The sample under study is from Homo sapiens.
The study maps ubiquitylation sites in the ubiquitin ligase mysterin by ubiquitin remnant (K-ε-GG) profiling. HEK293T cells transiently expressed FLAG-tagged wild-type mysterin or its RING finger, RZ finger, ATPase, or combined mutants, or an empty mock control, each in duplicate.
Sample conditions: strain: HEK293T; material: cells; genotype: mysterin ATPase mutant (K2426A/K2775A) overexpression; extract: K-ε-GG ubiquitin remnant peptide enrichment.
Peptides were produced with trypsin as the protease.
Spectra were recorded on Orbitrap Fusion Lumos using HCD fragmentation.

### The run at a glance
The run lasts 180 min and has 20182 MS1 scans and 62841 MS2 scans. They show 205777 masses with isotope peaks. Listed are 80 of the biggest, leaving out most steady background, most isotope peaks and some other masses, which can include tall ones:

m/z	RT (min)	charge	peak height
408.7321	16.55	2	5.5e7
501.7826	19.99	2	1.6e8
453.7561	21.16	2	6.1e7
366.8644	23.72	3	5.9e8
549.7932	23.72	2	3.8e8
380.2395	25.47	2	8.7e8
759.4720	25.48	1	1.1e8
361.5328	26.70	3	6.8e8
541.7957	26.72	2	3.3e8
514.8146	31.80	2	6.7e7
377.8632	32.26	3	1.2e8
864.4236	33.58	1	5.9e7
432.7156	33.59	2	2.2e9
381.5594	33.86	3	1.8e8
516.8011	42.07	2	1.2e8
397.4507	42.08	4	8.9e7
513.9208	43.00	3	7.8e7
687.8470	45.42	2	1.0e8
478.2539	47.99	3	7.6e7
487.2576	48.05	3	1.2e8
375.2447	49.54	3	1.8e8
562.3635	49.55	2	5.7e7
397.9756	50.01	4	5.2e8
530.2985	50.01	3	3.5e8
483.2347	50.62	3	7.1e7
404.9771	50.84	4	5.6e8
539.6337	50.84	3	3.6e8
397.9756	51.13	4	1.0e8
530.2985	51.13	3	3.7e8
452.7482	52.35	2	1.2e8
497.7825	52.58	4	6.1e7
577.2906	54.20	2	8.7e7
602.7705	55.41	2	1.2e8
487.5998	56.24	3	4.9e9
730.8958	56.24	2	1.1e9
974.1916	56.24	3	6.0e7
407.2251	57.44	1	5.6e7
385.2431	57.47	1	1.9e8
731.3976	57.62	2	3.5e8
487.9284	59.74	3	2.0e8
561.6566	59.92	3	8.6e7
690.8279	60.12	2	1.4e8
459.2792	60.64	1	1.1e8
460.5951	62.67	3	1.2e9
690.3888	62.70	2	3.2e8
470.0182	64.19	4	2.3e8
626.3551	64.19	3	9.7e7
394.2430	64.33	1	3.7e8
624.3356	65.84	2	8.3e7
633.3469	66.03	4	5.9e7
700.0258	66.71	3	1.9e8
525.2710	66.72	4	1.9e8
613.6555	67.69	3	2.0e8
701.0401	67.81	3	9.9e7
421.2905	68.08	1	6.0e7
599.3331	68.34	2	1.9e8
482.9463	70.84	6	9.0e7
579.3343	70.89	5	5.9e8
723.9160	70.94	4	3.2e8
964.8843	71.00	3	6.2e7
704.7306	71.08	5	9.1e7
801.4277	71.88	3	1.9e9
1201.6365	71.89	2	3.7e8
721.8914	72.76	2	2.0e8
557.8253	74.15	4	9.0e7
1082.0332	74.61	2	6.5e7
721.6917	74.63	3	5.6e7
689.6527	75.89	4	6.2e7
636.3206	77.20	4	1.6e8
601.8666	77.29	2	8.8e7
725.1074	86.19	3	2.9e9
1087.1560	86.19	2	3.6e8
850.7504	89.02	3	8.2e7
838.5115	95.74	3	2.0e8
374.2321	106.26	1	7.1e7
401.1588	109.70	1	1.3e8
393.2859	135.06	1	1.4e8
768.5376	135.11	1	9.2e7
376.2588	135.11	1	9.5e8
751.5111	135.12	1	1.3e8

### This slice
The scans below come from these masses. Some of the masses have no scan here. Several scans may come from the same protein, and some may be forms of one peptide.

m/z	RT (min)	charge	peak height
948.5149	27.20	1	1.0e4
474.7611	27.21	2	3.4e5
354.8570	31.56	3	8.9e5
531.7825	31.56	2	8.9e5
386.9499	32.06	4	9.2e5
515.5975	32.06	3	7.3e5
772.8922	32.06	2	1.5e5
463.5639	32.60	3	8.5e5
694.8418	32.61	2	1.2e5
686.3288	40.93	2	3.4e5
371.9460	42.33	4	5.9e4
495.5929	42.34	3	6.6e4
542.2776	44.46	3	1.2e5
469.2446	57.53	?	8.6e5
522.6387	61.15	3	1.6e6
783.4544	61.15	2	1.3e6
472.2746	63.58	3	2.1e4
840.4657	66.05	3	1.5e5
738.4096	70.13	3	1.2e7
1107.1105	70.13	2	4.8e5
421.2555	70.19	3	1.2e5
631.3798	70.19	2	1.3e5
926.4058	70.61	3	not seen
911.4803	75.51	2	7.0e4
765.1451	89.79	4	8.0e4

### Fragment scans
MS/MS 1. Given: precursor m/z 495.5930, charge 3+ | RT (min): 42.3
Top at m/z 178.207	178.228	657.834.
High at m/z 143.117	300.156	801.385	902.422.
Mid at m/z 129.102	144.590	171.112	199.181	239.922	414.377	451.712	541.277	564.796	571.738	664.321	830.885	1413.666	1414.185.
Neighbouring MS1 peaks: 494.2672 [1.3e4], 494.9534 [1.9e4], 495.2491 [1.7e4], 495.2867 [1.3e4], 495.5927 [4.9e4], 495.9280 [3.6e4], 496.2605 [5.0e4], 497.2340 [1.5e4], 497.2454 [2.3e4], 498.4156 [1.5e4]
Peptide: AVDALLTHC(cam)K(gg)SR
Posterior probability: 90%
Assigned peaks:
* 143.117 = a(2)
* 171.112 = b(2)
* 300.156 = int. DAL
* 451.712 = y(6)(2+)
* 564.796 = y(8)(2+)
* 657.834 = y(10)(2+)
* 664.321 = y(4)
* 801.385 = y(5)
* 902.422 = y(6)

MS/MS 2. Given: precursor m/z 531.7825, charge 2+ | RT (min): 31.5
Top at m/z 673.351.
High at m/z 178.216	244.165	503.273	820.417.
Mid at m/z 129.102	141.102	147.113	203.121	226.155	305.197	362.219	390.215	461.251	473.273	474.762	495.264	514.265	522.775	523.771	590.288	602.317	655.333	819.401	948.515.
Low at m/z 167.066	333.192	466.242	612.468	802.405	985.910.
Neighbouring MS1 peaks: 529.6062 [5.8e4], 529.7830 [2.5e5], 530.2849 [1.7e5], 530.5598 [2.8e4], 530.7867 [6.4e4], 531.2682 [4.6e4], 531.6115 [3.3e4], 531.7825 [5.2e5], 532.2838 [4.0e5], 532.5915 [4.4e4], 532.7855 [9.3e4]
Peptide: K(gg)FAETQPK
Posterior probability: 99%
Assigned peaks:
* 129.102 = y(1)-H2O
* 147.113 = y(1)
* 226.155 = y(2)-H2O
* 244.165 = y(2)
* 362.219 = a(2)
* 390.215 = b(2)
* 461.251 = b(3)
* 473.273 = y(4)
* 522.775 = precursor-H2O(2+)
* 590.288 = b(4)
* 602.317 = y(5)
* 655.333 = y(6)-H2O
* 673.351 = y(6)
* 802.405 = y(7)-H2O
* 819.401 = b(6)
* 820.417 = y(7)

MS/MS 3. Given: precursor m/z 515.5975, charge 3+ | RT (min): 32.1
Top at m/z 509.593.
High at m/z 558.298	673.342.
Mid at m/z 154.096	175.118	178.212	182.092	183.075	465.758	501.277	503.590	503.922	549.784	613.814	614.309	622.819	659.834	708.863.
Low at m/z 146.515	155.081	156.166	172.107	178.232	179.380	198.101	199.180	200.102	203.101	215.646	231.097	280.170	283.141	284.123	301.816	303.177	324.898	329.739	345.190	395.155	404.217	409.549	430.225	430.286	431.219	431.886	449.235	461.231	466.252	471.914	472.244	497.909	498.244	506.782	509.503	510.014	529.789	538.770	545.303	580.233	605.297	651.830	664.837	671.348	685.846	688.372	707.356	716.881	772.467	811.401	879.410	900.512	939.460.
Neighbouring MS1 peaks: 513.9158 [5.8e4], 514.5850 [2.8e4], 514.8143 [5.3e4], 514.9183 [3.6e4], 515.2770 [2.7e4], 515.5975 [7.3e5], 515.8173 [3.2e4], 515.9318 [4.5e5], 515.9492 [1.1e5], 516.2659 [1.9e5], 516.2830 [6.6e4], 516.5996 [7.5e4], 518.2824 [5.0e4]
Peptide: QATENAK(gg)EEVRR
Posterior probability: 99%
Assigned peaks:
* 172.107 = a(2)
* 175.118 = y(1)
* 182.092 = b(2)-H2O
* 183.075 = b(2)-NH3
* 200.102 = b(2)
* 203.101 = int. TE-CO
* 215.646 = y(3)(2+)
* 231.097 = int. TE
* 280.170 = y(4)(2+)
* 283.141 = b(3)-H2O
* 284.123 = b(3)-NH3
* 430.286 = y(3)
* 465.758 = y(6)(2+)
* 501.277 = y(7)(2+)
* 509.593 = precursor-H2O(3+)
* 549.784 = y(8)-NH3(2+)
* 558.298 = y(8)(2+)
* 613.814 = y(9)-H2O(2+)
* 614.309 = y(9)-NH3(2+)
* 622.819 = y(9)(2+)
* 664.837 = y(10)-NH3(2+)
* 671.348 = y(5)-NH3
* 673.342 = y(10)(2+)
* 688.372 = y(5)
* 708.863 = y(11)(2+)

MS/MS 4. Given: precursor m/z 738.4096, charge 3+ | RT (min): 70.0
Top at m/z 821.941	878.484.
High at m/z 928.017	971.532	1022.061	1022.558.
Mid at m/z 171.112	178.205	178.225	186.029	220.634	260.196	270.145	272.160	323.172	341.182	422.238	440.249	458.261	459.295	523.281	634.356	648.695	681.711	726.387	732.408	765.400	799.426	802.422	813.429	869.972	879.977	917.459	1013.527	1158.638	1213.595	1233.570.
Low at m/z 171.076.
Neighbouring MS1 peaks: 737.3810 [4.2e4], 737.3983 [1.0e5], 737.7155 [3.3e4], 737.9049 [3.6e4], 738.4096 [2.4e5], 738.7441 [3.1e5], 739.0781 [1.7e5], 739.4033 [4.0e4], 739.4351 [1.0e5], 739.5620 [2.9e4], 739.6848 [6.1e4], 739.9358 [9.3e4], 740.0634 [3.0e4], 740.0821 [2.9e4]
Peptide: GLTSVINQK(gg)LKDDEVAQLK
Posterior probability: 95%
Assigned peaks:
* 171.112 = b(2)
* 260.196 = y(2)
* 272.160 = b(3)
* 341.182 = b(4)-H2O
* 440.249 = b(5)-H2O
* 458.261 = b(5)
* 459.295 = y(4)
* 523.281 = y(9)(2+)
* 681.711 = y(17)(3+)
* 732.408 = precursor-H2O(3+)
* 802.422 = y(7)
* 813.429 = y(13)-NH3(2+)
* 821.941 = y(13)(2+)
* 869.972 = y(14)-NH3(2+)
* 878.484 = y(14)(2+)
* 917.459 = y(8)
* 928.017 = y(15)(2+)
* 971.532 = y(16)(2+)
* 1022.061 = y(17)(2+)
* 1022.558 = y(17)(2+) M+1
* 1158.638 = y(10)

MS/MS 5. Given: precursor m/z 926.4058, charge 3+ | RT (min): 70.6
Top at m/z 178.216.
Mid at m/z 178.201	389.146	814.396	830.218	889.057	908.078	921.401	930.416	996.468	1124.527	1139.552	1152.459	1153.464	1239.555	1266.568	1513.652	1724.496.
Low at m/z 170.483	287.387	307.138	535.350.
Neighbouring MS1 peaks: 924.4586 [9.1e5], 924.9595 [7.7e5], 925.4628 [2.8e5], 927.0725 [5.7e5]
Peptide: K(gg)GDEYDVC(cam)AIC(cam)LDEYEDGDKLR
Posterior probability: 60%
Could also be: anything else (confidence 40%)
Assigned peaks:
* 814.396 = y(7)-H2O
* 921.401 = b(7)
* 1124.527 = y(9)
* 1152.459 = b(9)
* 1153.464 = b(9) M+1
* 1239.555 = y(10)

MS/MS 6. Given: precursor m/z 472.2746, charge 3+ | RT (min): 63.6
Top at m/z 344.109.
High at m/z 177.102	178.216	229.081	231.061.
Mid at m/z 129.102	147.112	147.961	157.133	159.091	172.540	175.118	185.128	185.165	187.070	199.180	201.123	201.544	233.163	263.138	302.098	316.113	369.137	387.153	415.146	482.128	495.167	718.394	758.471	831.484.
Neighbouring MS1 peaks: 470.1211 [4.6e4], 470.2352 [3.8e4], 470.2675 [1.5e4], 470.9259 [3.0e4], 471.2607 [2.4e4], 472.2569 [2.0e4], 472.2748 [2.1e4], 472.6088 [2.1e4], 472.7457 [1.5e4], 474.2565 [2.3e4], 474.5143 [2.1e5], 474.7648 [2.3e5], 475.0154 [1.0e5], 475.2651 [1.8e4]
Peptide: unidentified

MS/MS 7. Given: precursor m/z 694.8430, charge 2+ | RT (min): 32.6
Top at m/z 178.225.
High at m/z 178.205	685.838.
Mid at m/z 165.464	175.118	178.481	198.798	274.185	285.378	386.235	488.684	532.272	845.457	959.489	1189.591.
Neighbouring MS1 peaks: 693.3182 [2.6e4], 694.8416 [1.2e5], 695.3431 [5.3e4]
Compared with scan 3, this peptide measures about 156.10 Da lighter. Recurring here: scan 3's y(1). Shifted by that mass: scan 3's y(3) to 274.185 (y(2) here), y(5) to 532.272 (y(4) here).
Peptide: QATENAK(gg)EEVR
Posterior probability: 99%
Assigned peaks:
* 175.118 = y(1)
* 274.185 = y(2)
* 532.272 = y(4)
* 685.838 = precursor-H2O(2+)
* 845.457 = y(6)
* 959.489 = y(7)
* 1189.591 = y(9)

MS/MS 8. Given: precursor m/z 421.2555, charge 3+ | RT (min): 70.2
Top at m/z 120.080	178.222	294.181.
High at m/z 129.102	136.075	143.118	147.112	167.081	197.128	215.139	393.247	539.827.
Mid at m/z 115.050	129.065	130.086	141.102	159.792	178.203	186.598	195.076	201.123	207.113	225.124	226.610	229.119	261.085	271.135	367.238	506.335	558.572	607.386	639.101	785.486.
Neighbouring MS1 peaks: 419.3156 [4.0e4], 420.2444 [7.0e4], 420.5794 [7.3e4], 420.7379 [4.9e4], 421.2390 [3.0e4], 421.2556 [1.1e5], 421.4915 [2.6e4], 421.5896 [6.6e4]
Peptide: EIGLK(gg)TLVFK
Posterior probability: 99%
Assigned peaks:
* 120.080 = imm F
* 129.102 = y(1)-H2O
* 130.086 = y(1)-NH3
* 147.112 = y(1)
* 197.128 = y(3)(2+)
* 215.139 = a(2)
* 225.124 = b(2)-H2O
* 294.181 = y(2)
* 393.247 = y(3)
* 506.335 = y(4)
* 607.386 = y(5)

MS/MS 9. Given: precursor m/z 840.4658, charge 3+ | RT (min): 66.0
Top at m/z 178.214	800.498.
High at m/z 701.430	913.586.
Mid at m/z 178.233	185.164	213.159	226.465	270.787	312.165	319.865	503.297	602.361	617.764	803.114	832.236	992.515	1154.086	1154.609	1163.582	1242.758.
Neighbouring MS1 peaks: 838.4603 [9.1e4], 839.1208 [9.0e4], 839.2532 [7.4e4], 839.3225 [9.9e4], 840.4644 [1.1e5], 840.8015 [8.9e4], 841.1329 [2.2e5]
Peptide: IVADKDYSVTANSK(gg)IVVVTAGVR
Posterior probability: 80%
Could also be: IVADK(gg)DYSVTANSKIVVVTAGVR (confidence 5%)
The site of the modification is ambiguous.
Assigned peaks under the best match:
* 185.164 = a(2)
* 213.159 = b(2)
* 503.297 = y(5)
* 602.361 = y(6)
* 701.430 = y(7)
* 800.498 = y(8)
* 913.586 = y(9)
* 1163.582 = b(11)
* 1242.758 = y(11)

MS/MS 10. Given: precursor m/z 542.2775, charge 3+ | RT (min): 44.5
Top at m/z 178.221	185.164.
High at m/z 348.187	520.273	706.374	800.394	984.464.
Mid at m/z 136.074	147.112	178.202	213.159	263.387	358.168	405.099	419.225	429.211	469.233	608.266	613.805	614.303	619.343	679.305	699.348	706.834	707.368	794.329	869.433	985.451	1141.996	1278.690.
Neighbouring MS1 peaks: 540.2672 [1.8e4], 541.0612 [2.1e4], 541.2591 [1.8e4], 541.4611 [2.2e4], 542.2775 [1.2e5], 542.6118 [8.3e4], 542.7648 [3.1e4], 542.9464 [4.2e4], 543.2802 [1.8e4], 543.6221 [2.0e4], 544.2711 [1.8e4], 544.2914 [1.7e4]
Peptide: IVADK(gg)DYSVTANSK
Posterior probability: 99%
Assigned peaks:
* 136.074 = imm Y
* 147.112 = y(1)
* 185.164 = a(2)
* 213.159 = b(2)
* 348.187 = y(3)
* 419.225 = y(4)
* 429.211 = int. ADK(gg)
* 520.273 = y(5)
* 608.266 = int. K(gg)DYS
* 613.805 = y(10)(2+)
* 614.303 = y(10)(2+) M+1
* 619.343 = y(6)
* 706.374 = y(7)
* 706.834 = y(12)(2+)
* 869.433 = y(8)
* 984.464 = y(9)

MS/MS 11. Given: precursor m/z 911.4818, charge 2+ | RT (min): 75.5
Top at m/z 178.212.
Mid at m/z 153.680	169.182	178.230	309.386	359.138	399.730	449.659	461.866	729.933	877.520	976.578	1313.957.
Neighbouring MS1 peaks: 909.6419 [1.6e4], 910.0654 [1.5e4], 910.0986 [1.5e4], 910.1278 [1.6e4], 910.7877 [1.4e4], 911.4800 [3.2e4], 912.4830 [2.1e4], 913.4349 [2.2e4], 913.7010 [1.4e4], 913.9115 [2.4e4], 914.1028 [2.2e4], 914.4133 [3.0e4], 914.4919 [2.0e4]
Peptide: MSQEK(gg)QVTVLELFR
Posterior probability: 60%
Could also be: anything else (confidence 40%)
Assigned peaks:
* 877.520 = y(7)
* 976.578 = y(8)

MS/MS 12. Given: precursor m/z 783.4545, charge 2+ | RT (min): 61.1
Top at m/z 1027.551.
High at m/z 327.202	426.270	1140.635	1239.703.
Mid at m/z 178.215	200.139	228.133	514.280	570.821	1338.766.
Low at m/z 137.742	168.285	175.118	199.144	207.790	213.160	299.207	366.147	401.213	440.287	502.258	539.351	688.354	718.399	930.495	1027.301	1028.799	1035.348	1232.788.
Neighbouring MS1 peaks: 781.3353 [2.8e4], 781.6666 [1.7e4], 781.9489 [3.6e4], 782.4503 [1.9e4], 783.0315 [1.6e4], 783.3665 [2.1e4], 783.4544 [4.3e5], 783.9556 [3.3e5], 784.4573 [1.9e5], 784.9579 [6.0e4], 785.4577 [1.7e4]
Peptide: NLVVIPK(gg)SVTPER
Posterior probability: 99%
Assigned peaks:
* 175.118 = y(1)
* 199.144 = int. VV
* 200.139 = a(2)
* 213.160 = int. LV
* 228.133 = b(2)
* 299.207 = a(3)
* 327.202 = b(3)
* 401.213 = y(3)
* 426.270 = b(4)
* 502.258 = y(4)
* 514.280 = y(8)(2+)
* 539.351 = b(5)
* 570.821 = y(9)(2+)
* 688.354 = y(6)
* 930.495 = y(7)
* 1027.551 = y(8)
* 1140.635 = y(9)
* 1239.703 = y(10)
* 1338.766 = y(11)

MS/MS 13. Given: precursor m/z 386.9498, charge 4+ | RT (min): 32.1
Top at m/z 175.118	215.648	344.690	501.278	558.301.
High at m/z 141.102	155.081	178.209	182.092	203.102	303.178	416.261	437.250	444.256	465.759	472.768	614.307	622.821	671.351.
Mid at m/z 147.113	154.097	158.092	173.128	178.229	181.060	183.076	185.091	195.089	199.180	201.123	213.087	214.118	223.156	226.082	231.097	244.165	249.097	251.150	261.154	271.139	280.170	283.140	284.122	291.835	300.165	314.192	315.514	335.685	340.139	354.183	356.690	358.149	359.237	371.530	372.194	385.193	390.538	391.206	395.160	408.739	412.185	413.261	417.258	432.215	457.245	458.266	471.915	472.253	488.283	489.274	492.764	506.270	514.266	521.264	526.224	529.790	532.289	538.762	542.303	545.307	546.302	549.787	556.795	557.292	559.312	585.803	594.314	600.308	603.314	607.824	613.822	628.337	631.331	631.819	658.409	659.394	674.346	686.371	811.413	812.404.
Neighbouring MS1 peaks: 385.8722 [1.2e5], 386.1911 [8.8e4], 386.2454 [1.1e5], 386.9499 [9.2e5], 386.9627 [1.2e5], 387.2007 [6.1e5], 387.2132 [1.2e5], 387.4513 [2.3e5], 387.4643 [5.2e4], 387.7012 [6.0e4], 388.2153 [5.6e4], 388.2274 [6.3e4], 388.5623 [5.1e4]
The same neutral mass as scan 3, at another charge and at about the same time. Shared peaks include that scan's y(1), y(3)(2+), y(4)(2+), y(6)(2+), y(7)(2+), y(8)(2+) and y(9)(2+).
Peptide: QATENAK(gg)EEVRR
Posterior probability: 99%
Assigned peaks:
* 158.092 = y(1)-NH3
* 175.118 = y(1)
* 182.092 = b(2)-H2O
* 183.076 = b(2)-NH3
* 203.102 = int. TE-CO
* 213.087 = int. TE-H2O
* 215.648 = y(3)(2+)
* 231.097 = int. TE
* 280.170 = y(4)(2+)
* 283.140 = b(3)-H2O
* 284.122 = b(3)-NH3
* 314.192 = y(2)-NH3
* 335.685 = y(5)-H2O(2+)
* 344.690 = y(5)(2+)
* 412.185 = b(4)-H2O
* 413.261 = y(3)-NH3
* 457.245 = y(6)-NH3(2+)
* 465.759 = y(6)(2+)
* 492.764 = y(7)-NH3(2+)
* 501.278 = y(7)(2+)
* 526.224 = b(5)-H2O
* 542.303 = y(4)-NH3
* 549.787 = y(8)-NH3(2+)
* 558.301 = y(8)(2+)
* 613.822 = y(9)-H2O(2+)
* 614.307 = y(9)-NH3(2+)
* 622.821 = y(9)(2+)
* 671.351 = y(5)-NH3

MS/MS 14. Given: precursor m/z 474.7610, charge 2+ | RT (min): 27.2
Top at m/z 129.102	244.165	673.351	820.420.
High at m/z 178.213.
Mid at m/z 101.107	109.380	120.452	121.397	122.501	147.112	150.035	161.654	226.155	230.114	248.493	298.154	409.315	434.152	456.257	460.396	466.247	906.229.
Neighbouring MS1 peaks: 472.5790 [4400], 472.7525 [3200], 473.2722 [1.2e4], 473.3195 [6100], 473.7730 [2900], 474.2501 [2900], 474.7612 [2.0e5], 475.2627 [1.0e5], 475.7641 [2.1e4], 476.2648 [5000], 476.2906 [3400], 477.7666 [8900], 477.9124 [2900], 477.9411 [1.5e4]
Against scan 2, this peptide measures about 114.04 Da lighter. Shared peaks include scan 2's y(1), y(2), y(6) and y(7).
Peptide: KFAETQPK
Posterior probability: 98%
Assigned peaks:
* 101.107 = a(1)
* 129.102 = y(1)-H2O
* 147.112 = y(1)
* 226.155 = y(2)-H2O
* 230.114 = b(4)-NH3(2+)
* 244.165 = y(2)
* 466.247 = precursor-NH3(2+)
* 673.351 = y(6)
* 820.420 = y(7)

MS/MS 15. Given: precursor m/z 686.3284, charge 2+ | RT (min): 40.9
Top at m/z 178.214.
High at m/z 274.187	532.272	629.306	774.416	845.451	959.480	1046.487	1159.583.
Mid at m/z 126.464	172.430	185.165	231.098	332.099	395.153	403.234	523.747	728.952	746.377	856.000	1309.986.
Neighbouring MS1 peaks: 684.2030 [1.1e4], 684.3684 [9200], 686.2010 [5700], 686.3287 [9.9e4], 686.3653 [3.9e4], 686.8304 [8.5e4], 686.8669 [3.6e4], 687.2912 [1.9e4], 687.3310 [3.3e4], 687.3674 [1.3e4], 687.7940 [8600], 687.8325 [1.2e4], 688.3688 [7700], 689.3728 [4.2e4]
Compared with scan 7, this peptide measures about 17.03 Da lighter. Recurring here: scan 7's y(2), y(4), y(6) and y(7).
Peptide: (pyro)-QATENAK(gg)EEVR
Posterior probability: 99%
Assigned peaks:
* 274.187 = y(2)
* 395.153 = b(4)-H2O
* 403.234 = y(3)
* 532.272 = y(4)
* 774.416 = y(5)
* 845.451 = y(6)
* 959.480 = y(7)

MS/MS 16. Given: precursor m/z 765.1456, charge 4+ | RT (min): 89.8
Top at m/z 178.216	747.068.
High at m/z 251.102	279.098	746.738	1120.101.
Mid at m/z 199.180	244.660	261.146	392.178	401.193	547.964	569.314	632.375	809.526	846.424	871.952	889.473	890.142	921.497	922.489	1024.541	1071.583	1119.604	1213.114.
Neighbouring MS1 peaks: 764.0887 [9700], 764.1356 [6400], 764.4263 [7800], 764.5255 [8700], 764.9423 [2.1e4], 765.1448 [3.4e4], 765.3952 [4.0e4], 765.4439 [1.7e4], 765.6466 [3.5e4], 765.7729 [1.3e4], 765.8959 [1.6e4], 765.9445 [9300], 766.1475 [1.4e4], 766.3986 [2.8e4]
Peptide: DYILEGEPGK(gg)VSNLQYLHSYLTYIK
Posterior probability: 90%
Assigned peaks:
* 251.102 = a(2)
* 279.098 = b(2)
* 392.178 = b(3)
* 569.314 = y(9)(2+)
* 746.738 = y(18)(3+)
* 747.068 = y(18)(3+) M+1
* 871.952 = y(14)(2+)
* 889.473 = y(22)(3+)
* 921.497 = y(15)(2+)
* 1024.541 = y(8)
* 1119.604 = y(18)(2+)
* 1120.101 = y(18)(2+) M+1

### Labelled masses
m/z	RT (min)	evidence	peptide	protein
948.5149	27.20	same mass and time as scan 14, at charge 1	KFAETQPK	EEF1G
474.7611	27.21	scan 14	KFAETQPK	EEF1G
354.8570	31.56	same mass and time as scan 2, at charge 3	K(gg)FAETQPK	EEF1G
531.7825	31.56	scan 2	K(gg)FAETQPK	EEF1G
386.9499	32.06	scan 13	QATENAK(gg)EEVRR	EEF1G
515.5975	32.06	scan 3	QATENAK(gg)EEVRR	EEF1G
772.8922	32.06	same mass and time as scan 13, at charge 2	QATENAK(gg)EEVRR	EEF1G
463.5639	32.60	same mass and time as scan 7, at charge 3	QATENAK(gg)EEVR	EEF1G
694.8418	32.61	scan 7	QATENAK(gg)EEVR	EEF1G
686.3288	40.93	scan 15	(pyro)-QATENAK(gg)EEVR	EEF1G
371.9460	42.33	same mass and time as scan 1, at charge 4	AVDALLTHC(cam)K(gg)SR	RSL1D1
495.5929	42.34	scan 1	AVDALLTHC(cam)K(gg)SR	RSL1D1
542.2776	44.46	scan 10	IVADK(gg)DYSVTANSK	LDHB
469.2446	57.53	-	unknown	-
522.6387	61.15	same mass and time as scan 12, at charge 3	NLVVIPK(gg)SVTPER	AKR1B1
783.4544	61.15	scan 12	NLVVIPK(gg)SVTPER	AKR1B1
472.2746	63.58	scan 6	unknown	-
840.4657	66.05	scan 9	IVADKDYSVTANSK(gg)IVVVTAGVR (site uncertain)	LDHB
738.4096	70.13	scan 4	GLTSVINQK(gg)LKDDEVAQLK	LDHB
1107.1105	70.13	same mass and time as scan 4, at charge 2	GLTSVINQK(gg)LKDDEVAQLK	LDHB
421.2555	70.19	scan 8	EIGLK(gg)TLVFK	SRP68
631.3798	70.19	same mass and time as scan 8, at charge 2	EIGLK(gg)TLVFK	SRP68
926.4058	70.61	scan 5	K(gg)GDEYDVC(cam)AIC(cam)LDEYEDGDKLR (uncertain)	RNF13, if the peptide is right
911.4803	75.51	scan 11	MSQEK(gg)QVTVLELFR (uncertain)	SLC2A3 (or a close relative), if the peptide is right
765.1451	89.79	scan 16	DYILEGEPGK(gg)VSNLQYLHSYLTYIK	SRP68

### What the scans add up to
- Scans 2, 3, 7, 13, 14 and 15: 3 peptides of Elongation factor 1-gamma (EEF1G, P26641). These scans cover residues 126-137 and 220-227 of its 437 residues.
- Scans 4, 9 and 10: 3 peptides of L-lactate dehydrogenase B chain (LDHB, P07195). These scans cover residues 78-100 and 300-318 of its 334 residues.
- Scans 8 and 16: 2 peptides of Signal recognition particle subunit SRP68 (SRP68, Q9UHB9). These scans cover residues 363-387 and 453-462 of its 627 residues.